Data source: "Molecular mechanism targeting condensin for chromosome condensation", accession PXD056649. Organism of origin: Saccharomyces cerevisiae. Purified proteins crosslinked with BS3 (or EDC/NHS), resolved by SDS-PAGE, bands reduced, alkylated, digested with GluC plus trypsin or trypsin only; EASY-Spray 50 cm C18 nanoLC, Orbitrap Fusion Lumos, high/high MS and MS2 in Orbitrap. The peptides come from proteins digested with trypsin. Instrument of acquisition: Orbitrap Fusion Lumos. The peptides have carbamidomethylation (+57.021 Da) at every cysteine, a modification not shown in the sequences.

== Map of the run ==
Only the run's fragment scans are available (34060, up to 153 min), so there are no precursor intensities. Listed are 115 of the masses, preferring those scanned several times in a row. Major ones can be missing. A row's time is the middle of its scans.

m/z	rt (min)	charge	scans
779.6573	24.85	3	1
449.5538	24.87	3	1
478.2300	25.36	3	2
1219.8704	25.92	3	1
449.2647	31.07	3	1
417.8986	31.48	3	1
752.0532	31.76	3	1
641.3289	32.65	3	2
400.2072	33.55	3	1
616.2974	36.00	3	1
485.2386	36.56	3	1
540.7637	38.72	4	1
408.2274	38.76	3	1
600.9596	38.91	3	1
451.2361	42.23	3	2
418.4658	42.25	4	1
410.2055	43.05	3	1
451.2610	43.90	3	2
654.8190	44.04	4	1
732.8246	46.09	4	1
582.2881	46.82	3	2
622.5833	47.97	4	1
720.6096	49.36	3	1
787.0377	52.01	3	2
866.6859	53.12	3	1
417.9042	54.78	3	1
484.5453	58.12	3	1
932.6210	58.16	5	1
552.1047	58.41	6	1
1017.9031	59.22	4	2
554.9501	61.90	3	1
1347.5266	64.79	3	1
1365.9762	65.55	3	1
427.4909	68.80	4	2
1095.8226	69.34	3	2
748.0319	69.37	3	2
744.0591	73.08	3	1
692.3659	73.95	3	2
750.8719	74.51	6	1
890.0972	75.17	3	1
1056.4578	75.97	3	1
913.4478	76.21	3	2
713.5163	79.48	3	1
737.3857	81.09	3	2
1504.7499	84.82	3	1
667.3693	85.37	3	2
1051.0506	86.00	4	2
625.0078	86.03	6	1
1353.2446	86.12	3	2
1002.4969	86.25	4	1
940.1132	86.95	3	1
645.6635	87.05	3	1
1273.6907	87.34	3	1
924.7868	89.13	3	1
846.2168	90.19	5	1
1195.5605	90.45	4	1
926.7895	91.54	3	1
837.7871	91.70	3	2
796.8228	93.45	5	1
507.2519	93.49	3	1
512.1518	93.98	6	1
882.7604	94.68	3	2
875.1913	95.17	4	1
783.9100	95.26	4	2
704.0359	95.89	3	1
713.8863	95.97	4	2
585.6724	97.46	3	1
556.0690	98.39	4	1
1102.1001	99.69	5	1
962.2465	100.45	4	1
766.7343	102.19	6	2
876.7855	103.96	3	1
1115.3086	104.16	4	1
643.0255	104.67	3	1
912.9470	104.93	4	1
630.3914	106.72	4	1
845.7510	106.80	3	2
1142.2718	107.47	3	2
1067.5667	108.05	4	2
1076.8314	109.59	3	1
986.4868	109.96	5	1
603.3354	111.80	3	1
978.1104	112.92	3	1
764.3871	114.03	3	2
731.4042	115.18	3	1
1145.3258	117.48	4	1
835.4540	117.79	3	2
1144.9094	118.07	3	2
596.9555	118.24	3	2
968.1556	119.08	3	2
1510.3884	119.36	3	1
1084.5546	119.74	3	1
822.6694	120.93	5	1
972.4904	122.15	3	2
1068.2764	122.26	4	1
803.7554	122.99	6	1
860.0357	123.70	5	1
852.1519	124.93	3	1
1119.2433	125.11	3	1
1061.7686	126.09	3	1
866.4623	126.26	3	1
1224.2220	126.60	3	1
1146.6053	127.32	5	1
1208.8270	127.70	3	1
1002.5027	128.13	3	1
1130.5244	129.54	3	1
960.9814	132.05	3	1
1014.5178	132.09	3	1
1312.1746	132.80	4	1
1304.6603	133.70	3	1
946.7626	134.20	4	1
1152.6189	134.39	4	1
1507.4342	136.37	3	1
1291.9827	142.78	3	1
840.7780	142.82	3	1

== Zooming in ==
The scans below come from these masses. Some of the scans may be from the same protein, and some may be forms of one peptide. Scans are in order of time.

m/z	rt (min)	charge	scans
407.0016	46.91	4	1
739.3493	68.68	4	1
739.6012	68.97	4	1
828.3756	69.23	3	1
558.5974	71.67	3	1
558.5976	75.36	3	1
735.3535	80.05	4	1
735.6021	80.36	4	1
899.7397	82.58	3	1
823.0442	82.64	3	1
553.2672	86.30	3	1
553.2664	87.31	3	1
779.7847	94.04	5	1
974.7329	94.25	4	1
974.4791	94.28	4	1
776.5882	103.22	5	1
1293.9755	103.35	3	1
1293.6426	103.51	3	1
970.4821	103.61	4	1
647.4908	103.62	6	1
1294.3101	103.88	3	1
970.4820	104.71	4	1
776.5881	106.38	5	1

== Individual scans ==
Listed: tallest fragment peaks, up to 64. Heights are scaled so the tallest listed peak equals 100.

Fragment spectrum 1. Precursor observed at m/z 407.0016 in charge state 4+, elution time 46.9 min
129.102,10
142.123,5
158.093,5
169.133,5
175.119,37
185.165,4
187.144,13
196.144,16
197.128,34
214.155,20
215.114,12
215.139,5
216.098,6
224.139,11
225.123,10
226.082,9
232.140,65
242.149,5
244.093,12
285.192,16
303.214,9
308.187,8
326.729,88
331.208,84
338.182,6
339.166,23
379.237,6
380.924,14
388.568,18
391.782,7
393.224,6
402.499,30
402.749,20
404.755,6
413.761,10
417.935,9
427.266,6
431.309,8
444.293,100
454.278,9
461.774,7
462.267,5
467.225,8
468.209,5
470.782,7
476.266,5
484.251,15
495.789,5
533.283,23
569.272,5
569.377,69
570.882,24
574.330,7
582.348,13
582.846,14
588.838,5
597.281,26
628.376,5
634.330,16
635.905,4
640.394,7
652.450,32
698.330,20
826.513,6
Fragment annotation: no ion series assigned
Match: no confident match

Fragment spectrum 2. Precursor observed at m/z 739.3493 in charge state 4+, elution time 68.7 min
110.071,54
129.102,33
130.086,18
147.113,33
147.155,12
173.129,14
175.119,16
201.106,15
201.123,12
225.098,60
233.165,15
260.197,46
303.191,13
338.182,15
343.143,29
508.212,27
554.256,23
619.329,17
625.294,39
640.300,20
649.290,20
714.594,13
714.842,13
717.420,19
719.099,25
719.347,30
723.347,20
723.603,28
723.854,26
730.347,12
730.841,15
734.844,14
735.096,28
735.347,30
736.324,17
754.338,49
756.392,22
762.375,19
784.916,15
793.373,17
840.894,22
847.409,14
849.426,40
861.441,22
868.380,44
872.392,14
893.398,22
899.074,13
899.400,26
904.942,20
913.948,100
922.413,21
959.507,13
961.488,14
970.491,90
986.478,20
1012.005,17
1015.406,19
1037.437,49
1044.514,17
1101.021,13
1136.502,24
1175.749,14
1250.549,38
Fragment annotation: 110.071 H immonium | 129.102 y1-H2O | 130.086 y1-NH3 | 147.113 y1 | 173.129 internal SI-CO | 201.123 internal SI | 225.098 b2 | 260.197 y2 | 338.182 b3 | 508.212 b9^2 | 554.256 b5 | 619.329 y5 | 625.294 b6 | 723.347 p-CH4SO^4 | 723.603 p-CH4SO^4+i | 723.854 p-CH4SO^4+2i | 734.844 p-H2O^4 | 735.096 p-NH3^4 | 735.347 p-NH3^4+i | 736.324 b7-H2O | 754.338 b7 | 756.392 y6 | 849.426 y14^2 | 868.380 b8 | 899.074 b23^3 | 904.942 y15-H2O^2 | 913.948 y15^2 | 961.488 y16-H2O^2 | 970.491 y16^2 | 986.478 y8 | 1015.406 b9 | 1101.021 y18^2
Match: HSISEAENM(+15.99)LEELRGQQTEHETEIK
Certainty: very strong

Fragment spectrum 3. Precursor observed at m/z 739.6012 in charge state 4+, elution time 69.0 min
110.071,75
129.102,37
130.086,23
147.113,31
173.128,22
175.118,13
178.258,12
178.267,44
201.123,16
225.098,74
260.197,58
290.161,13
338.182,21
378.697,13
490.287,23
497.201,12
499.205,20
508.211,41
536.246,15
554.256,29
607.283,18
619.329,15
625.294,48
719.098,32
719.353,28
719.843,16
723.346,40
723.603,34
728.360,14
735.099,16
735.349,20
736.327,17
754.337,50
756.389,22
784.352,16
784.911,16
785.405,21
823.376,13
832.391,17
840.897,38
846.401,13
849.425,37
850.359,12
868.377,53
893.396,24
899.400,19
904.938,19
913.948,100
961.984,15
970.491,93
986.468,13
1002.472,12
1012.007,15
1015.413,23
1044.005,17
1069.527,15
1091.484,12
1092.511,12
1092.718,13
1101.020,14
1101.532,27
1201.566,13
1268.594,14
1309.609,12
Fragment annotation: 110.071 H immonium | 129.102 y1-H2O | 130.086 y1-NH3 | 147.113 y1 | 173.128 internal SI-CO | 201.123 internal SI | 225.098 b2 | 260.197 y2 | 338.182 b3 | 378.697 y6^2 | 490.287 y4 | 497.201 internal TEHE | 499.205 b9-H2O^2 | 508.211 b9^2 | 536.246 b5-H2O | 554.256 b5 | 607.283 b6-H2O | 619.329 y5 | 625.294 b6 | 719.353 y12-H2O^2 | 719.843 y12-NH3^2 | 723.346 p-CH4SO^4 | 723.603 p-CH4SO^4+i | 728.360 y12^2 | 735.099 p-NH3^4 | 735.349 p-NH3^4+i | 736.327 b7-H2O | 754.337 b7 | 756.389 y6 | 784.911 y13^2 | 849.425 y14^2 | 868.377 b8 | 904.938 y15-H2O^2 | 913.948 y15^2 | 961.984 y16-NH3^2 | 970.491 y16^2 | 1012.007 y17-CH4SO^2 | 1015.413 b9 | 1044.005 y17^2 | 1091.484 b19-NH3^2 | 1092.511 y18-NH3^2 | 1101.020 y18^2
Match: HSISEAENM(+15.99)LEELRGQQTEHETEIK as its M+1 isotope
Certainty: very strong

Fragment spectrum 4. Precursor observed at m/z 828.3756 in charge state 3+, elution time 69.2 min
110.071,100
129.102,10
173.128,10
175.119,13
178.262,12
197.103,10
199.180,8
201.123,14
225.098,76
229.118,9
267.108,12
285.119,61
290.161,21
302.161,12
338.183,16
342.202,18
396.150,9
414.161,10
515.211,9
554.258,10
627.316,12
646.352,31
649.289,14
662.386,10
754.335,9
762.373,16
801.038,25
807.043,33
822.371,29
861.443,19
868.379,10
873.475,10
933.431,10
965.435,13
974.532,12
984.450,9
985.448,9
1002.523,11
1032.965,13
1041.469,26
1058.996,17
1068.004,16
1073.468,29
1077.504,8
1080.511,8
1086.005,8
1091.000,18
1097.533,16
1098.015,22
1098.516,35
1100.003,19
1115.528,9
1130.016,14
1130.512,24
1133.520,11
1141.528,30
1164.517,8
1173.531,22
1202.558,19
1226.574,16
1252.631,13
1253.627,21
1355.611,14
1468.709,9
Against scan 2, the neutral mass is about 471.26 Da lighter. Recurring here: scan 2's b2, b3, b5, b7 and b8. Shifted by that mass: scan 2's y8 to 515.211 (y4 here).
Fragment annotation: 110.071 H immonium | 173.128 internal SI-CO | 197.103 a2 | 201.123 internal SI | 225.098 b2 | 267.108 y2-H2O | 285.119 y2 | 338.183 b3 | 396.150 y3-H2O | 414.161 y3 | 515.211 y4 | 554.258 b5 | 754.335 b7 | 807.043 p-CH4SO^3 | 822.371 p-H2O^3 | 868.379 b8 | 933.431 y16-CH4SO^2 | 965.435 y16^2 | 984.450 y8 | 985.448 y8+i | 1041.469 y18-CH4SO^2 | 1073.468 y18^2 | 1080.511 y9-NH3 | 1091.000 b19-H2O^2 | 1097.533 y9 | 1098.015 y19-CH4SO^2 | 1098.516 y19-CH4SO^2+i | 1100.003 b19^2 | 1130.016 y19^2 | 1130.512 y19^2+i | 1141.528 y20-CH4SO^2 | 1164.517 y20-H2O^2 | 1173.531 y20^2 | 1226.574 y10 | 1355.611 y11 | 1468.709 y12
Match: HSISEAENM(+15.99)LEELRGQQTEHE
Certainty: very strong

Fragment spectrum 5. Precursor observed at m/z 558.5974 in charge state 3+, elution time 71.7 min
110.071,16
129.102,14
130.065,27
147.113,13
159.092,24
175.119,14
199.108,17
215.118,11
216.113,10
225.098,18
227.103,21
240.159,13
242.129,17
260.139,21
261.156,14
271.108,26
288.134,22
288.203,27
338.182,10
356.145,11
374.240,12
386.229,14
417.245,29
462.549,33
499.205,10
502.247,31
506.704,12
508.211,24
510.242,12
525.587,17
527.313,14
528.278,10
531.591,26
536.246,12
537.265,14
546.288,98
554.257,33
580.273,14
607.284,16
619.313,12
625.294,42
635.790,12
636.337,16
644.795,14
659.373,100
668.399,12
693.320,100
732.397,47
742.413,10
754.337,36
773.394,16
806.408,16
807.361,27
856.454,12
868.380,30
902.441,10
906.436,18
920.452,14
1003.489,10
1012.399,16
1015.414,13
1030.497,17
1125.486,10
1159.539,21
Relative to scan 4, the neutral mass is about 809.33 Da lighter. The peaks in common include that scan's b2, b3, b5, b7 and b8. Moved by the same mass: scan 4's y8 to 175.119 (y1 here), y9 to 288.203 (y2 here), y10 to 417.245 (y3 here), y11 to 546.288 (y4 here), y12 to 659.373 (y5 here).
Fragment annotation: 110.071 H immonium | 175.119 y1 | 225.098 b2 | 288.203 y2 | 338.182 b3 | 417.245 y3 | 499.205 b9-H2O^2 | 508.211 b9^2 | 528.278 y4-H2O | 536.246 b5-H2O | 537.265 p-CH4SO^3 | 546.288 y4 | 554.257 b5 | 607.284 b6-H2O | 625.294 b6 | 659.373 y5 | 742.413 y6-CH4SO | 754.337 b7 | 806.408 y6 | 856.454 y7-CH4SO | 868.380 b8 | 902.441 y7-H2O | 920.452 y7 | 1015.414 b9
Match: HSISEAENM(+15.99)LEELR
Certainty: very strong
Likely also present: WTPEEGAEHFDINK (3+), giving 147.113 y1 | 261.156 y2 | 288.134 b2 | 374.240 y3 | 636.337 y5 | 773.394 y6 | 1030.497 y9 | 1159.539 y10

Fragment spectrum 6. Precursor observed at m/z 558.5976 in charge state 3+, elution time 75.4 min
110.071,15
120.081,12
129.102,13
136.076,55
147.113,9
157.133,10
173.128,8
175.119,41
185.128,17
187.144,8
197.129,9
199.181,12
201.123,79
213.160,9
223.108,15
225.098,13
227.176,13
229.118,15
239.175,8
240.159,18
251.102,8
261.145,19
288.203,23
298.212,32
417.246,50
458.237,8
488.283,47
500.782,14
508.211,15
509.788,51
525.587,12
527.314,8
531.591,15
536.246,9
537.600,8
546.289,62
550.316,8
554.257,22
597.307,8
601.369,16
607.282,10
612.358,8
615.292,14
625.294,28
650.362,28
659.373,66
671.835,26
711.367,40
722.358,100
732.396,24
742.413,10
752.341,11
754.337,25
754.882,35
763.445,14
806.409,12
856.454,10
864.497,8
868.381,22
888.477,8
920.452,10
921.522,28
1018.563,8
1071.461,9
The same precursor as scan 5, but 4 min later. The peaks in common include that scan's b9^2, y1, y2, y3, y4, y5, y6 and y7.
Fragment annotation: 110.071 H immonium | 175.119 y1 | 225.098 b2 | 288.203 y2 | 417.246 y3 | 508.211 b9^2 | 536.246 b5-H2O | 546.289 y4 | 554.257 b5 | 607.282 b6-H2O | 625.294 b6 | 659.373 y5 | 742.413 y6-CH4SO | 754.337 b7 | 806.409 y6 | 856.454 y7-CH4SO | 868.381 b8 | 920.452 y7
Match: HSISEAENM(+15.99)LEELR
Certainty: very strong

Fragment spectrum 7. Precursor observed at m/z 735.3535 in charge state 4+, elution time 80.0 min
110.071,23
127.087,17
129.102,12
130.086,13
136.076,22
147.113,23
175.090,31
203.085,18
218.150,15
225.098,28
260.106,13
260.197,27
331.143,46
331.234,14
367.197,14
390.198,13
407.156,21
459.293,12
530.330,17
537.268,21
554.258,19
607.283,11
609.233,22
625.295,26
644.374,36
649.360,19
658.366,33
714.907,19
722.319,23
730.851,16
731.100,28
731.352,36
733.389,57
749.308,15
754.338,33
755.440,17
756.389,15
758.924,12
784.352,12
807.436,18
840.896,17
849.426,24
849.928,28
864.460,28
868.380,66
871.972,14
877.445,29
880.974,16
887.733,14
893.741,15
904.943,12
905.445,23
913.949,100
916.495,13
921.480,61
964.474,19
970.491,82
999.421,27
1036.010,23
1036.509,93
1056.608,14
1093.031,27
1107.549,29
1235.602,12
Against scan 2, this peptide measures about 15.98 Da lighter. Shared peaks include that scan's b7, b8, y1, y2, y6, y14^2, y15^2 and y16^2. Shifted by that mass, divided by the ion's charge: that scan's b9 to 999.421, b23^3 to 893.741, y18^2 to 1093.031.
Fragment annotation: 110.071 H immonium | 129.102 y1-H2O | 130.086 y1-NH3 | 147.113 y1 | 225.098 b2 | 260.197 y2 | 554.258 b5 | 607.283 b6-H2O | 625.295 b6 | 730.851 p-H2O^4 | 731.100 p-NH3^4 | 731.352 p-NH3^4+i | 754.338 b7 | 756.389 y6 | 849.426 y14^2 | 849.928 y14^2+i | 868.380 b8 | 893.741 b23^3 | 904.943 y15-H2O^2 | 905.445 y23^3 | 913.949 y15^2 | 970.491 y16^2 | 999.421 b9 | 1036.010 y17^2 | 1093.031 y18^2
Match: HSISEAENMLEELRGQQTEHETEIK
Certainty: strong
Likely also present: RKEELVSTLTTGISSTGAADGGYNAQLAK (4+), giving 218.150 y2 | 331.234 y3 | 459.293 y4 | 530.330 y5 | 644.374 y6 | 755.440 b6 | 807.436 y7 | 864.460 y8 | 921.480 y9 | 1036.509 y10 | 1056.608 b9 | 1107.549 y11 | 1235.602 y13

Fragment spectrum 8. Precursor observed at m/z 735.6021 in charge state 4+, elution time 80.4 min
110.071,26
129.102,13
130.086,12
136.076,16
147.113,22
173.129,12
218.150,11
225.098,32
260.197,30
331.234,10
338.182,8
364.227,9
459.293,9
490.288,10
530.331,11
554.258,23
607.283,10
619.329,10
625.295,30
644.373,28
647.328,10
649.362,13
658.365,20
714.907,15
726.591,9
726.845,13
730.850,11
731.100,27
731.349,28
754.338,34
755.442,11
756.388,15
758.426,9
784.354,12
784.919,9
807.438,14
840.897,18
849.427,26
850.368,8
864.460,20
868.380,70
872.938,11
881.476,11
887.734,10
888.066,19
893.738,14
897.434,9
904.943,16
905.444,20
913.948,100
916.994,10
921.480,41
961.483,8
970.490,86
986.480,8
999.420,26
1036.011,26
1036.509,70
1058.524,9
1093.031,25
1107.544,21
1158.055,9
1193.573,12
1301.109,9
Fragment annotation: 110.071 H immonium | 129.102 y1-H2O | 130.086 y1-NH3 | 147.113 y1 | 225.098 b2 | 260.197 y2 | 338.182 b3 | 490.288 y4 | 554.258 b5 | 607.283 b6-H2O | 619.329 y5 | 625.295 b6 | 647.328 y16^3 | 730.850 p-H2O^4 | 731.100 p-NH3^4 | 731.349 p-NH3^4+i | 754.338 b7 | 756.388 y6 | 849.427 y14^2 | 850.368 b8-H2O | 868.380 b8 | 893.738 b23^3 | 904.943 y15-H2O^2 | 905.444 y23^3 | 913.948 y15^2 | 961.483 y16-H2O^2 | 970.490 y16^2 | 986.480 y8 | 999.420 b9 | 1036.011 y17^2 | 1036.509 y17^2+i | 1093.031 y18^2 | 1301.109 y22^2
Match: HSISEAENMLEELRGQQTEHETEIK as its M+1 isotope
Certainty: very strong

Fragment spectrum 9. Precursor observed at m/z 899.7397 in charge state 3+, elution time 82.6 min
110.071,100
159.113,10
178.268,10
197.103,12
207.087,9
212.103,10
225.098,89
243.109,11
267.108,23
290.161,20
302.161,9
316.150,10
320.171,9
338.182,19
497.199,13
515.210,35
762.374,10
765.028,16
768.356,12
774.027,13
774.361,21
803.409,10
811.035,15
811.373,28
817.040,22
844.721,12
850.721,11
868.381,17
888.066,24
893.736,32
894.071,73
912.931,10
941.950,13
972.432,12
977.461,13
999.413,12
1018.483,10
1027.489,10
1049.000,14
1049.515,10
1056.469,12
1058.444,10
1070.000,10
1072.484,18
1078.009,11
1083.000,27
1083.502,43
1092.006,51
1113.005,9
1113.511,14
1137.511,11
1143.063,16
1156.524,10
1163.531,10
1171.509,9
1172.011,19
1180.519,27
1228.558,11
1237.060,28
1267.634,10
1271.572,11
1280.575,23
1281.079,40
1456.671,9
Against scan 7, this peptide measures about 241.19 Da lighter. Shared peaks include that scan's b2, b8 and b9. Shifted by that mass, divided by the ion's charge: that scan's y6 to 515.210 (y4 here), y18^2 to 972.432 (y16^2 here).
Fragment annotation: 110.071 H immonium | 197.103 a2 | 207.087 b2-H2O | 225.098 b2 | 267.108 internal EH | 320.171 b3-H2O | 338.182 b3 | 497.199 y4-H2O | 515.210 y4 | 868.381 b8 | 893.736 p-H2O^3 | 894.071 p-NH3^3 | 912.931 b16^2 | 972.432 y16^2 | 999.413 b9 | 1018.483 b18-H2O^2 | 1027.489 b18^2 | 1058.444 y9 | 1072.484 y18^2 | 1083.000 b19-H2O^2 | 1083.502 b19-NH3^2 | 1092.006 b19^2 | 1171.509 y20-H2O^2 | 1172.011 y20-NH3^2 | 1180.519 y20^2 | 1228.558 y21-NH3^2 | 1237.060 y21^2 | 1271.572 y22-H2O^2 | 1280.575 y22^2 | 1281.079 y22^2+i | 1456.671 y12
Match: HSISEAENMLEELRGQQTEHETE
Certainty: very strong

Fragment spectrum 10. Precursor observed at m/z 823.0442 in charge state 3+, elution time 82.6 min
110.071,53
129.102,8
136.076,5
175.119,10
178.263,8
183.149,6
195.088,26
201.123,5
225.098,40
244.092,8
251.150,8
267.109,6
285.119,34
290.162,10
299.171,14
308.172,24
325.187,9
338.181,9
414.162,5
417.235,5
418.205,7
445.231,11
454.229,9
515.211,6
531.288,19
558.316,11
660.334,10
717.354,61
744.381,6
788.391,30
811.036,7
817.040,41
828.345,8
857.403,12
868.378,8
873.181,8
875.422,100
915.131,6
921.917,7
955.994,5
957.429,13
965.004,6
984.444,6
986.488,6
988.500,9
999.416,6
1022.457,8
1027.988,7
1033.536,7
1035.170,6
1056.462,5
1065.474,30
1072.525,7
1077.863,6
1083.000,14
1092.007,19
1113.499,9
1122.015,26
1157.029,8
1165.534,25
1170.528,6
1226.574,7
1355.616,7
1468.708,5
Compared with scan 4, the neutral mass is about 15.99 Da lighter. Shared peaks include that scan's b8, y2, y3, y4, y8, y10, y11 and y12. Shifted by that mass, divided by the ion's charge: that scan's b19^2 to 1092.007, y16^2 to 957.429, y18^2 to 1065.474, y19^2 to 1122.015, y20^2 to 1165.534.
Fragment annotation: 110.071 H immonium | 201.123 internal SI | 225.098 b2 | 244.092 internal EN | 267.109 y2-H2O | 285.119 y2 | 338.181 b3 | 414.162 y3 | 515.211 y4 | 817.040 p-H2O^3 | 828.345 y7 | 857.403 y14^2 | 868.378 b8 | 921.917 y15^2 | 957.429 y16^2 | 984.444 y8 | 999.416 b9 | 1056.462 y18-H2O^2 | 1065.474 y18^2 | 1083.000 b19-H2O^2 | 1092.007 b19^2 | 1113.499 y19-NH3^2 | 1122.015 y19^2 | 1157.029 y20-NH3^2 | 1165.534 y20^2 | 1226.574 y10 | 1355.616 y11 | 1468.708 y12
Match: HSISEAENMLEELRGQQTEHE
Certainty: very strong

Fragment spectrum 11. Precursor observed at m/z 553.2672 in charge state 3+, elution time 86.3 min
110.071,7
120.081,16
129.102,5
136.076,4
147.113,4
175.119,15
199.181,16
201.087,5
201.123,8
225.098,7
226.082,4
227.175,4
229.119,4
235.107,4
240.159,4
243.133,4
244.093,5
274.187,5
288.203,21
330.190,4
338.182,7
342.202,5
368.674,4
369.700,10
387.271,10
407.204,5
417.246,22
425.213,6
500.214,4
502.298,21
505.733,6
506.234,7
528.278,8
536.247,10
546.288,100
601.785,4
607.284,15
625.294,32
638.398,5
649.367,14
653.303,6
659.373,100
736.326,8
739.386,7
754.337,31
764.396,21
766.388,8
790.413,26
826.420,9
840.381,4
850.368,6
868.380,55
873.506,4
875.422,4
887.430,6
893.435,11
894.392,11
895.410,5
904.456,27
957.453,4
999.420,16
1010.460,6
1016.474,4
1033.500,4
Compared with scan 5, this peptide measures about 15.99 Da lighter. Shared peaks include scan 5's b6, b7, b8, y1, y2, y3, y4 and y5. Moved by the same mass, divided by the ion's charge: that scan's b9 to 999.420, b9^2 to 500.214, y6 to 790.413, y7 to 904.456.
Fragment annotation: 110.071 H immonium | 175.119 y1 | 201.087 internal EA | 201.123 internal SI | 225.098 b2 | 226.082 internal EN-H2O | 243.133 internal LE | 244.093 internal EN | 288.203 y2 | 330.190 y5^2 | 338.182 b3 | 407.204 b4-H2O | 417.246 y3 | 425.213 b4 | 500.214 b9^2 | 528.278 y4-H2O | 536.247 b5-H2O | 546.288 y4 | 607.284 b6-H2O | 625.294 b6 | 659.373 y5 | 736.326 b7-H2O | 754.337 b7 | 790.413 y6 | 840.381 a8 | 850.368 b8-H2O | 868.380 b8 | 887.430 y7-NH3 | 904.456 y7 | 999.420 b9 | 1016.474 y8-NH3 | 1033.500 y8
Match: HSISEAENMLEELR
Certainty: very strong

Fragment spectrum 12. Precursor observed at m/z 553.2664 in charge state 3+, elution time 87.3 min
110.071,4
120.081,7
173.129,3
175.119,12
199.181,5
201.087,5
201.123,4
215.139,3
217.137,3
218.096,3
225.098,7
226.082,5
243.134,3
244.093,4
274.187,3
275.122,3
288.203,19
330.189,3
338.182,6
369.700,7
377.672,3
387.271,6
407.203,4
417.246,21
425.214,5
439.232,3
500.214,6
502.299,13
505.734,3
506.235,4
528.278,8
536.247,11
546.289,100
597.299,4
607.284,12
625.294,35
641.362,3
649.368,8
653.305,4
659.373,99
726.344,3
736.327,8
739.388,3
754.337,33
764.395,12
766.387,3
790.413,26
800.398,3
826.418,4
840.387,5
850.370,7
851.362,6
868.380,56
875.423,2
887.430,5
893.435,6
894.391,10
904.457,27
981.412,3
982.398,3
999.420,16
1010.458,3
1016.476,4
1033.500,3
Same precursor as scan 11. Shared peaks include that scan's y2, y3, y4, y5, y5^2, y6, y7 and y8.
Fragment annotation: 110.071 H immonium | 173.129 internal SI-CO | 175.119 y1 | 201.087 internal EA | 201.123 internal SI | 215.139 internal LE-CO | 225.098 b2 | 226.082 internal EN-H2O | 243.134 internal LE | 244.093 internal EN | 288.203 y2 | 330.189 y5^2 | 338.182 b3 | 377.672 b7^2 | 407.203 b4-H2O | 417.246 y3 | 425.214 b4 | 500.214 b9^2 | 528.278 y4-H2O | 536.247 b5-H2O | 546.289 y4 | 597.299 a6 | 607.284 b6-H2O | 625.294 b6 | 641.362 y5-H2O | 659.373 y5 | 726.344 a7 | 736.327 b7-H2O | 754.337 b7 | 790.413 y6 | 840.387 a8 | 850.370 b8-H2O | 851.362 b8-NH3 | 868.380 b8 | 887.430 y7-NH3 | 904.457 y7 | 981.412 b9-H2O | 982.398 b9-NH3 | 999.420 b9 | 1016.476 y8-NH3 | 1033.500 y8
Match: HSISEAENMLEELR
Certainty: very strong

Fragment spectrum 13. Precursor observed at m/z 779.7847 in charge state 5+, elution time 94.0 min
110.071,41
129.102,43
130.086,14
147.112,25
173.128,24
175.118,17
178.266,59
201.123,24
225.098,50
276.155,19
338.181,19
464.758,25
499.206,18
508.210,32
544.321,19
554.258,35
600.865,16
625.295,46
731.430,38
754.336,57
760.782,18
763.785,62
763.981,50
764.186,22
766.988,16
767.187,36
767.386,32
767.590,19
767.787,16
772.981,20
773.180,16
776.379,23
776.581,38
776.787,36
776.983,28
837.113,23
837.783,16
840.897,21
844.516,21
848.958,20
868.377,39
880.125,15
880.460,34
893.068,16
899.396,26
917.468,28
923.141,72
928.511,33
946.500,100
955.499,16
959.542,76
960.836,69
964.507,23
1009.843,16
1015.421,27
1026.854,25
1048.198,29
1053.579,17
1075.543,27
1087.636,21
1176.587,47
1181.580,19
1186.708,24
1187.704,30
Relative to scan 2, the neutral mass is about 940.52 Da heavier. Recurring here: scan 2's b3, b5, b6, b7, b8, b9, b9^2 and y1.
Fragment annotation: 110.071 H immonium | 129.102 y1-H2O | 130.086 y1-NH3 | 147.112 y1 | 173.128 internal SI-CO | 201.123 internal SI | 225.098 b2 | 276.155 y2 | 338.181 b3 | 499.206 b9-H2O^2 | 508.210 b9^2 | 544.321 y9^2 | 554.258 b5 | 600.865 y10^2 | 625.295 b6 | 731.430 y6 | 754.336 b7 | 766.988 p-CH4SO^5 | 767.187 p-CH4SO^5+i | 767.386 p-CH4SO^5+2i | 767.590 p-CH4SO^5+3i | 776.379 p-NH3^5 | 776.581 p-NH3^5+i | 776.787 p-NH3^5+2i | 776.983 p-NH3^5+3i | 837.113 y21^3 | 844.516 y7 | 848.958 y14^2 | 868.377 b8 | 880.125 y22^3 | 880.460 y22^3+i | 923.141 y23^3 | 955.499 y16-NH3^2 | 959.542 y8 | 960.836 y24^3 | 1009.843 y25^3 | 1015.421 b9 | 1087.636 y9
Match: HSISEAENM(+15.99)LEELRGQQTEHETEIKDLTQLLEK
Certainty: very strong

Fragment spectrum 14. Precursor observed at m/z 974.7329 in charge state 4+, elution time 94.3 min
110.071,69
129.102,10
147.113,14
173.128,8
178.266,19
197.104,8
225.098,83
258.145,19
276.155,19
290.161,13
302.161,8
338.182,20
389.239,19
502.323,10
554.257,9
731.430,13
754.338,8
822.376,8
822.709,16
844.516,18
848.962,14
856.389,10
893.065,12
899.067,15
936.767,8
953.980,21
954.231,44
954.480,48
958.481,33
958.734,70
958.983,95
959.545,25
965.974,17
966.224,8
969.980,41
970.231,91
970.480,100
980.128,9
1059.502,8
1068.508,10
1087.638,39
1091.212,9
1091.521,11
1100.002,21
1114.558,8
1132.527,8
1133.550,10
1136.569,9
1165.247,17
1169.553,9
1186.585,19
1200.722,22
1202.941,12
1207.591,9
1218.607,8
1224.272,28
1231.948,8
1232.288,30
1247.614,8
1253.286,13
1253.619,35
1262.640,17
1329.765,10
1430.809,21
Fragment annotation: 110.071 H immonium | 129.102 y1-H2O | 147.113 y1 | 197.104 a2 | 225.098 b2 | 258.145 y2-H2O | 276.155 y2 | 338.182 b3 | 389.239 y3 | 502.323 y4 | 554.257 b5 | 731.430 y6 | 754.338 b7 | 822.376 b21^3 | 822.709 b21^3+i | 844.516 y7 | 848.962 y14^2 | 899.067 b23^3 | 936.767 b24^3 | 958.481 p-CH4SO^4 | 958.734 p-CH4SO^4+i | 958.983 p-CH4SO^4+2i | 959.545 y8 | 969.980 p-H2O^4 | 970.231 p-NH3^4 | 970.480 p-NH3^4+i | 1087.638 y9 | 1100.002 b19^2 | 1114.558 y28^3 | 1169.553 b30^3 | 1186.585 y30^3 | 1200.722 y10 | 1224.272 y31^3 | 1253.286 y32^3 | 1253.619 y32^3+i | 1329.765 y11 | 1430.809 y12
Match: HSISEAENM(+15.99)LEELRGQQTEHETEIKDLTQLLEK as its M+1 isotope
Certainty: very strong

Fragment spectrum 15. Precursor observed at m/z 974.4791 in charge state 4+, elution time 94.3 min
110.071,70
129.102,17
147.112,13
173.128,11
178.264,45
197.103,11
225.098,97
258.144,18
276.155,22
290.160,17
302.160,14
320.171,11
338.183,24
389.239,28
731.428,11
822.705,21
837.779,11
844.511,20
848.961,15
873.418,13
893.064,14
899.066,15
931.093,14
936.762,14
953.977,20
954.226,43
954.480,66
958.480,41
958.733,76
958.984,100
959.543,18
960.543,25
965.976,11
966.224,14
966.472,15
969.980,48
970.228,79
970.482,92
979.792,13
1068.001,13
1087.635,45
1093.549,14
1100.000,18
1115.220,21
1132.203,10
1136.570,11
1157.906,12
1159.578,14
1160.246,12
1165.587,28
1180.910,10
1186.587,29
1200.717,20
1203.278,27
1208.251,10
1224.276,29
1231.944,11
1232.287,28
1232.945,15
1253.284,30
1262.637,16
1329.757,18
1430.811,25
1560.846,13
The same neutral mass as scan 13, at another charge and at about the same time. Shared peaks include that scan's b3, y1, y2, y6, y7, y8, y9 and y14^2.
Fragment annotation: 110.071 H immonium | 129.102 y1-H2O | 147.112 y1 | 197.103 a2 | 225.098 b2 | 258.144 y2-H2O | 276.155 y2 | 320.171 b3-H2O | 338.183 b3 | 389.239 y3 | 731.428 y6 | 844.511 y7 | 848.961 y14^2 | 899.066 b23^3 | 936.762 b24^3 | 958.480 p-CH4SO^4 | 958.733 p-CH4SO^4+i | 958.984 p-CH4SO^4+2i | 959.543 y8 | 969.980 p-H2O^4 | 970.228 p-NH3^4 | 970.482 p-NH3^4+i | 1087.635 y9 | 1100.000 b19^2 | 1186.587 y30^3 | 1200.717 y10 | 1224.276 y31^3 | 1253.284 y32^3 | 1329.757 y11 | 1430.811 y12
Match: HSISEAENM(+15.99)LEELRGQQTEHETEIKDLTQLLEK
Certainty: strong

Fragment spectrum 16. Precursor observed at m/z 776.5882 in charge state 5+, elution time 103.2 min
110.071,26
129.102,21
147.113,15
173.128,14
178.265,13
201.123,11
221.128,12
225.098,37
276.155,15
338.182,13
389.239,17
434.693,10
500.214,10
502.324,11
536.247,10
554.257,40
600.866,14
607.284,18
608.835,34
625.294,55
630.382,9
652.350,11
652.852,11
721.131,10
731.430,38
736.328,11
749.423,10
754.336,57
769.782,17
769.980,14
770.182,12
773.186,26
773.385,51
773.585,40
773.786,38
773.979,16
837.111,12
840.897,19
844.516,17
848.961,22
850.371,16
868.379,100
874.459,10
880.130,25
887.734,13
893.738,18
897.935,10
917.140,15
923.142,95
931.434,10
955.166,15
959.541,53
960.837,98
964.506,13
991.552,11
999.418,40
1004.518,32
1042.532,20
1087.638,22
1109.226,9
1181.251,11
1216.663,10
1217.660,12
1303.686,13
Relative to scan 13, this peptide measures about 15.98 Da lighter. Shared peaks include scan 13's y8, y9, y10^2, y14^2, y21^3, y22^3, y23^3 and y24^3. Shifted by that mass, divided by the ion's charge: scan 13's b9 to 999.418, b9^2 to 500.214, y25^3 to 1004.518.
Fragment annotation: 110.071 H immonium | 129.102 y1-H2O | 147.113 y1 | 173.128 internal SI-CO | 201.123 internal SI | 225.098 b2 | 276.155 y2 | 338.182 b3 | 389.239 y3 | 434.693 b8^2 | 500.214 b9^2 | 502.324 y4 | 536.247 b5-H2O | 554.257 b5 | 600.866 y10^2 | 607.284 b6-H2O | 625.294 b6 | 630.382 y5 | 731.430 y6 | 736.328 b7-H2O | 754.336 b7 | 773.186 p-NH3^5 | 773.385 p-NH3^5+i | 773.585 p-NH3^5+2i | 773.786 p-NH3^5+3i | 837.111 y21^3 | 844.516 y7 | 848.961 y14^2 | 850.371 b8-H2O | 868.379 b8 | 880.130 y22^3 | 893.738 b23^3 | 923.142 y23^3 | 931.434 b24^3 | 959.541 y8 | 960.837 y24^3 | 999.418 b9 | 1004.518 y25^3 | 1042.532 y26^3 | 1087.638 y9 | 1109.226 y28^3 | 1181.251 y30^3
Match: HSISEAENMLEELRGQQTEHETEIKDLTQLLEK
Certainty: very strong

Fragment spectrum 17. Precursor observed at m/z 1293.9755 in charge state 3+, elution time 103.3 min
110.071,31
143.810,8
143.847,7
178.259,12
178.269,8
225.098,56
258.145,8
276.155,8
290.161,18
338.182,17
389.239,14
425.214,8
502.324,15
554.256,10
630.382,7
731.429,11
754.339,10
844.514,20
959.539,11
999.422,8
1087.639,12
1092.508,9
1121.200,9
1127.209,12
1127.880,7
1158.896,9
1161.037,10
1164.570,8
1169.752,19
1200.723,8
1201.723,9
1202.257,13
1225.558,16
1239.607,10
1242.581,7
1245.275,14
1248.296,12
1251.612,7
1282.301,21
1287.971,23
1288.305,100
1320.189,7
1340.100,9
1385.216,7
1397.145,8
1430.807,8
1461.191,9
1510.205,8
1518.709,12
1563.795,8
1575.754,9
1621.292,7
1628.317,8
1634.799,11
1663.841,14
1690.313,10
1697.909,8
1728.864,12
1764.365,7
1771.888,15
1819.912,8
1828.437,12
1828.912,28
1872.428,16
Fragment annotation: 110.071 H immonium | 225.098 b2 | 258.145 y2-H2O | 276.155 y2 | 338.182 b3 | 389.239 y3 | 425.214 b4 | 502.324 y4 | 554.256 b5 | 630.382 y5 | 731.429 y6 | 754.339 b7 | 844.514 y7 | 959.539 y8 | 999.422 b9 | 1087.639 y9 | 1092.508 b19^2 | 1161.037 b20^2 | 1200.723 y10 | 1201.723 y10+i | 1225.558 b21^2 | 1287.971 p-H2O^3 | 1288.305 p-NH3^3 | 1320.189 y22^2 | 1397.145 b24^2 | 1430.807 y12 | 1461.191 b25^2 | 1510.205 b26-NH3^2 | 1518.709 b26^2 | 1563.795 y26^2 | 1628.317 y27^2 | 1663.841 y28^2 | 1771.888 y30^2 | 1819.912 y31-NH3^2 | 1828.437 y31^2
Match: HSISEAENMLEELRGQQ(+0.98)TEHETEIKDLTQLLEK
Certainty: weak
Lower-ranked matches: HSISEAENMLEELRGQ(+0.98)QTEHETEIKDLTQLLEK, weak
The peaks do not settle the modification site.

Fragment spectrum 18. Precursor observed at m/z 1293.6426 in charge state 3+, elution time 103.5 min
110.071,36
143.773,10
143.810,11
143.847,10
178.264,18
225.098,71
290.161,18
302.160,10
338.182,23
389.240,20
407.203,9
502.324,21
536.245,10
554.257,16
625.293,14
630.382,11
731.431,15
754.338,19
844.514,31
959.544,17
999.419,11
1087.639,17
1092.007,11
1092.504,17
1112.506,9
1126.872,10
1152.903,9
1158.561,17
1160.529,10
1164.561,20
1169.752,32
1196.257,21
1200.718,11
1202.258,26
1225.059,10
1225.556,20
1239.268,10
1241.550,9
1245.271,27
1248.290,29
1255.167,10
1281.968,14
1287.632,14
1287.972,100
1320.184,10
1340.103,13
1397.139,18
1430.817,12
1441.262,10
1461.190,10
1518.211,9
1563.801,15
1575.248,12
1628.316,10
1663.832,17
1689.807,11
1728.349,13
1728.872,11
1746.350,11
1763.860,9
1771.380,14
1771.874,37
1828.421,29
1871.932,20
The same neutral mass as scan 16, at another charge and at about the same time. The peaks in common include scan 16's b9, y3, y4, y5, y6, y7, y8 and y9.
Fragment annotation: 110.071 H immonium | 225.098 b2 | 338.182 b3 | 389.240 y3 | 407.203 b4-H2O | 502.324 y4 | 536.245 b5-H2O | 554.257 b5 | 625.293 b6 | 630.382 y5 | 731.431 y6 | 754.338 b7 | 844.514 y7 | 959.544 y8 | 999.419 b9 | 1087.639 y9 | 1092.007 b19^2 | 1092.504 b19^2+i | 1112.506 b10 | 1160.529 b20^2 | 1200.718 y10 | 1225.059 b21^2 | 1225.556 b21^2+i | 1241.550 b11 | 1255.167 y21^2 | 1287.632 p-H2O^3 | 1287.972 p-NH3^3 | 1340.103 b23^2 | 1430.817 y12 | 1518.211 b26^2 | 1771.380 y30^2 | 1771.874 y30^2+i
Match: HSISEAENMLEELRGQQTEHETEIKDLTQLLEK
Certainty: very strong

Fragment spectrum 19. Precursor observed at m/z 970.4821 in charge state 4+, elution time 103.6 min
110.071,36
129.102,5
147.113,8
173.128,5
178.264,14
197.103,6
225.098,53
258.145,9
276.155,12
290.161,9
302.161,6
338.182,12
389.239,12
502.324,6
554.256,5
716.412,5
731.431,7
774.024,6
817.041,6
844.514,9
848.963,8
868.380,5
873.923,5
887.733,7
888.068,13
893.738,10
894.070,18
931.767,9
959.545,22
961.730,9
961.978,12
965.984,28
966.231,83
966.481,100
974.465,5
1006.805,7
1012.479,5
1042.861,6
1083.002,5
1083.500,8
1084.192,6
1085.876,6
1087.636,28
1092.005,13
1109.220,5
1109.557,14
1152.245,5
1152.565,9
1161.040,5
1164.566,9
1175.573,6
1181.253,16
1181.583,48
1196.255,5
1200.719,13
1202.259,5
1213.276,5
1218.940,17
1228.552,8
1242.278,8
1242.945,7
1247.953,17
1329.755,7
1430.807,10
The same neutral mass as scan 16, at another charge and at about the same time. Shared peaks include scan 16's y4, y6, y7, y8, y9, y14^2, y28^3 and y30^3.
Fragment annotation: 110.071 H immonium | 129.102 y1-H2O | 147.113 y1 | 197.103 a2 | 225.098 b2 | 258.145 y2-H2O | 276.155 y2 | 338.182 b3 | 389.239 y3 | 502.324 y4 | 554.256 b5 | 731.431 y6 | 774.024 b20^3 | 817.041 b21^3 | 844.514 y7 | 848.963 y14^2 | 868.380 b8 | 893.738 b23^3 | 894.070 b23^3+i | 959.545 y8 | 965.984 p-H2O^4 | 966.231 p-NH3^4 | 966.481 p-NH3^4+i | 1012.479 b26^3 | 1083.002 b19-H2O^2 | 1083.500 b19-NH3^2 | 1087.636 y9 | 1092.005 b19^2 | 1109.220 y28^3 | 1109.557 y28^3+i | 1152.245 y29^3 | 1181.253 y30^3 | 1181.583 y30^3+i | 1200.719 y10 | 1218.940 y31^3 | 1247.953 y32^3 | 1329.755 y11 | 1430.807 y12
Match: HSISEAENMLEELRGQQTEHETEIKDLTQLLEK
Certainty: very strong

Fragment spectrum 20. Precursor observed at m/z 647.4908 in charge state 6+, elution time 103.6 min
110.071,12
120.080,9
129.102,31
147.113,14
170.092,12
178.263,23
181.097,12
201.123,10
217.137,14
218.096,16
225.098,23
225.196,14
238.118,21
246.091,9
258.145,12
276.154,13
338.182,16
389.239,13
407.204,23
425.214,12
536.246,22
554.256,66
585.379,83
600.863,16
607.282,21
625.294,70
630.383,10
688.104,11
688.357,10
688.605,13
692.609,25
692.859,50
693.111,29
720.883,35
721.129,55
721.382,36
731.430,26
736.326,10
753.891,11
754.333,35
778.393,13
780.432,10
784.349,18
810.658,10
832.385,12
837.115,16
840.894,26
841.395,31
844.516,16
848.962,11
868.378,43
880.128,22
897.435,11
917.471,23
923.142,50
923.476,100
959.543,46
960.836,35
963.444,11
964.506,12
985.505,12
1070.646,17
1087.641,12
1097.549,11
Fragment annotation: 110.071 H immonium | 129.102 y1-H2O | 147.113 y1 | 201.123 internal SI | 218.096 internal NM-CO | 225.098 b2 | 246.091 internal NM | 258.145 y2-H2O | 276.154 y2 | 338.182 b3 | 389.239 y3 | 407.204 b4-H2O | 425.214 b4 | 536.246 b5-H2O | 554.256 b5 | 600.863 y10^2 | 607.282 b6-H2O | 625.294 b6 | 630.383 y5 | 731.430 y6 | 736.326 b7-H2O | 754.333 b7 | 780.432 y13^2 | 837.115 y21^3 | 844.516 y7 | 848.962 y14^2 | 868.378 b8 | 880.128 y22^3 | 923.142 y23^3 | 923.476 y23^3+i | 959.543 y8 | 960.836 y24^3 | 1087.641 y9
Match: HSISEAENMLEELRGQQTEHETEIKDLTQLLEK as its M+1 isotope
Certainty: very strong

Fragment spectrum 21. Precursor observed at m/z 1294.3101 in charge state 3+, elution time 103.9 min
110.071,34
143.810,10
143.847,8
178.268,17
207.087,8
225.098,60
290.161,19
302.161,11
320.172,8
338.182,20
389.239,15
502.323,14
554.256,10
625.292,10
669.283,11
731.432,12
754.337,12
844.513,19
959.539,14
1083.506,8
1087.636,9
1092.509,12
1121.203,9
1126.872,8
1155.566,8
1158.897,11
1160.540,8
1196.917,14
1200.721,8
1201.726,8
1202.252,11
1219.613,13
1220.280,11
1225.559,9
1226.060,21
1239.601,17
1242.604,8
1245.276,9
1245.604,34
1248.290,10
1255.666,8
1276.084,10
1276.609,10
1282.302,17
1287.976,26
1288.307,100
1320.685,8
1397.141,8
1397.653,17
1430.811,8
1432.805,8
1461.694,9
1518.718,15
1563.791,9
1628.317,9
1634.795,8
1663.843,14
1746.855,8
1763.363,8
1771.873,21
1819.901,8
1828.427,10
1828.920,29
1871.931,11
Fragment annotation: 110.071 H immonium | 207.087 b2-H2O | 225.098 b2 | 320.172 b3-H2O | 338.182 b3 | 389.239 y3 | 502.323 y4 | 554.256 b5 | 625.292 b6 | 731.432 y6 | 754.337 b7 | 844.513 y7 | 959.539 y8 | 1083.506 b19-H2O^2 | 1087.636 y9 | 1092.509 b19^2 | 1200.721 y10 | 1201.726 y10+i | 1225.559 b21^2 | 1226.060 b21^2+i | 1248.290 y32^3 | 1255.666 y21^2 | 1276.084 b22^2 | 1287.976 p-H2O^3 | 1288.307 p-NH3^3 | 1397.141 b24^2 | 1397.653 b24^2+i | 1430.811 y12 | 1518.718 b26^2 | 1563.791 y26^2 | 1628.317 y27^2 | 1663.843 y28^2 | 1763.363 y30-NH3^2 | 1771.873 y30^2 | 1819.901 y31-NH3^2 | 1828.427 y31^2 | 1828.920 y31^2+i | 1871.931 y32^2
Match: HSISEAENMLEELRGQQ(+0.98)TEHETEIKDLTQLLEK as its M+1 isotope
Certainty: very weak
Lower-ranked matches: HSISEAENMLEELRGQ(+0.98)QTEHETEIKDLTQLLEK as its M+1 isotope, very weak; HSISEAEN(+0.98)MLEELRGQQTEHETEIKDLTQLLEK as its M+1 isotope, very weak

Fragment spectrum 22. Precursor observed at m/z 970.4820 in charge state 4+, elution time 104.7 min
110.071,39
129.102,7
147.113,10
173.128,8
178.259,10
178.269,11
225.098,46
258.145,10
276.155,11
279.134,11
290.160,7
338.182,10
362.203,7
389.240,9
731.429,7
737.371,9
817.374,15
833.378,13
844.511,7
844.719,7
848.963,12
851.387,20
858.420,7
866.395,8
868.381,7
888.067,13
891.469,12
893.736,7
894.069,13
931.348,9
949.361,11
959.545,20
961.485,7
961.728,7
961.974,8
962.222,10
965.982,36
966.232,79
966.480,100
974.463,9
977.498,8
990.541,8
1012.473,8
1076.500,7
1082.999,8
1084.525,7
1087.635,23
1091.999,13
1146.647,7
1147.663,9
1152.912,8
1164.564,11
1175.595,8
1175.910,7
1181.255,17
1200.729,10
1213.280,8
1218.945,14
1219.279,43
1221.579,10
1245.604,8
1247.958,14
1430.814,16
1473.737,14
The same precursor as scan 19. Recurring here: that scan's y8, y9, y10, y12, y14^2, y30^3, y31^3 and y32^3.
Fragment annotation: 110.071 H immonium | 129.102 y1-H2O | 147.113 y1 | 225.098 b2 | 258.145 y2-H2O | 276.155 y2 | 338.182 b3 | 389.240 y3 | 731.429 y6 | 844.511 y7 | 848.963 y14^2 | 868.381 b8 | 893.736 b23^3 | 894.069 b23^3+i | 959.545 y8 | 965.982 p-H2O^4 | 966.232 p-NH3^4 | 966.480 p-NH3^4+i | 1012.473 b26^3 | 1082.999 b19-H2O^2 | 1087.635 y9 | 1091.999 b19^2 | 1181.255 y30^3 | 1200.729 y10 | 1218.945 y31^3 | 1219.279 y31^3+i | 1247.958 y32^3 | 1430.814 y12
Match: HSISEAENMLEELRGQQTEHETEIKDLTQLLEK
Certainty: strong

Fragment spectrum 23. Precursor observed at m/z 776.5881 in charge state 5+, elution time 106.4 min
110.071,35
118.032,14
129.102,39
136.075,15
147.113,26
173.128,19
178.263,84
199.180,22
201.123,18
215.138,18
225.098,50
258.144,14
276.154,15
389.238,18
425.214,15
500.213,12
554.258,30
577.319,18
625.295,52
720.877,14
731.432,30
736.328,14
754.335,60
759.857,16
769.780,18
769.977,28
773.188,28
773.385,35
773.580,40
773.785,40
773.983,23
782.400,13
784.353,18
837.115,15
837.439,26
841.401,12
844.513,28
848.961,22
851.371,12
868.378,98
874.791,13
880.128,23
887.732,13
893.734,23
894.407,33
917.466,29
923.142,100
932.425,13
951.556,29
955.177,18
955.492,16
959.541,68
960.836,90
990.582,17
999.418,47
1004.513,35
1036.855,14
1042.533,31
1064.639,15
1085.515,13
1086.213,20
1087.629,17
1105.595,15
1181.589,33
Same precursor as scan 16, but 3 min later. Shared peaks include that scan's y9, y14^2, y21^3, y22^3, y23^3, y24^3, y25^3 and y26^3.
Fragment annotation: 110.071 H immonium | 129.102 y1-H2O | 147.113 y1 | 173.128 internal SI-CO | 201.123 internal SI | 215.138 internal LT | 225.098 b2 | 258.144 y2-H2O | 276.154 y2 | 389.238 y3 | 425.214 b4 | 500.213 b9^2 | 554.258 b5 | 625.295 b6 | 731.432 y6 | 736.328 b7-H2O | 754.335 b7 | 773.188 p-NH3^5 | 773.385 p-NH3^5+i | 773.580 p-NH3^5+2i | 773.785 p-NH3^5+3i | 837.115 y21^3 | 844.513 y7 | 848.961 y14^2 | 868.378 b8 | 880.128 y22^3 | 893.734 b23^3 | 923.142 y23^3 | 955.492 y16-NH3^2 | 959.541 y8 | 960.836 y24^3 | 999.418 b9 | 1004.513 y25^3 | 1042.533 y26^3 | 1087.629 y9
Match: HSISEAENMLEELRGQQTEHETEIKDLTQLLEK
Certainty: very strong

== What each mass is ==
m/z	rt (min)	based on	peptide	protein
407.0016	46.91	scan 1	unknown	-
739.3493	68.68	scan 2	HSISEAENM(+15.99)LEELRGQQTEHETEIK	SMC4
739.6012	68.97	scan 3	HSISEAENM(+15.99)LEELRGQQTEHETEIK as its M+1 isotope	SMC4
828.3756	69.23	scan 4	HSISEAENM(+15.99)LEELRGQQTEHE	SMC4
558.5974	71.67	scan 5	HSISEAENM(+15.99)LEELR	SMC4
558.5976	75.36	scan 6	HSISEAENM(+15.99)LEELR	SMC4
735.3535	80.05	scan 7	HSISEAENMLEELRGQQTEHETEIK	SMC4
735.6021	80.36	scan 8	HSISEAENMLEELRGQQTEHETEIK as its M+1 isotope	SMC4
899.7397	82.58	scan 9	HSISEAENMLEELRGQQTEHETE	SMC4
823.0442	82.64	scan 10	HSISEAENMLEELRGQQTEHE	SMC4
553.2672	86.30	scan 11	HSISEAENMLEELR	SMC4
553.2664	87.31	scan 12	HSISEAENMLEELR	SMC4
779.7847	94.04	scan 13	HSISEAENM(+15.99)LEELRGQQTEHETEIKDLTQLLEK	SMC4
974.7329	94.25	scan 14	HSISEAENM(+15.99)LEELRGQQTEHETEIKDLTQLLEK as its M+1 isotope	SMC4
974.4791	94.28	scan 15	HSISEAENM(+15.99)LEELRGQQTEHETEIKDLTQLLEK	SMC4
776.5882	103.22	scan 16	HSISEAENMLEELRGQQTEHETEIKDLTQLLEK	SMC4
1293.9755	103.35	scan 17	HSISEAENMLEELRGQQ(+0.98)TEHETEIKDLTQLLEK (site uncertain)	SMC4
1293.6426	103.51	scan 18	HSISEAENMLEELRGQQTEHETEIKDLTQLLEK	SMC4
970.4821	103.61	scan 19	HSISEAENMLEELRGQQTEHETEIKDLTQLLEK	SMC4
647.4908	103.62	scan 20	HSISEAENMLEELRGQQTEHETEIKDLTQLLEK as its M+1 isotope	SMC4
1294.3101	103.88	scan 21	HSISEAENMLEELRGQQ(+0.98)TEHETEIKDLTQLLEK as its M+1 isotope (uncertain)	SMC4
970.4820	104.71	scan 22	HSISEAENMLEELRGQQTEHETEIKDLTQLLEK	SMC4
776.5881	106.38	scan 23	HSISEAENMLEELRGQQTEHETEIKDLTQLLEK	SMC4

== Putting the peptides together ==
- Scans 2, 3, 4, 5, 6, 7, 8, 9, 10, 11, 12, 13, 14, 15, 16, 17, 18, 19, 20, 21, 22 and 23: 5 peptides of Structural maintenance of chromosomes protein 4 (SMC4, Q12267). These scans cover residues 496-528 of its 1418 residues.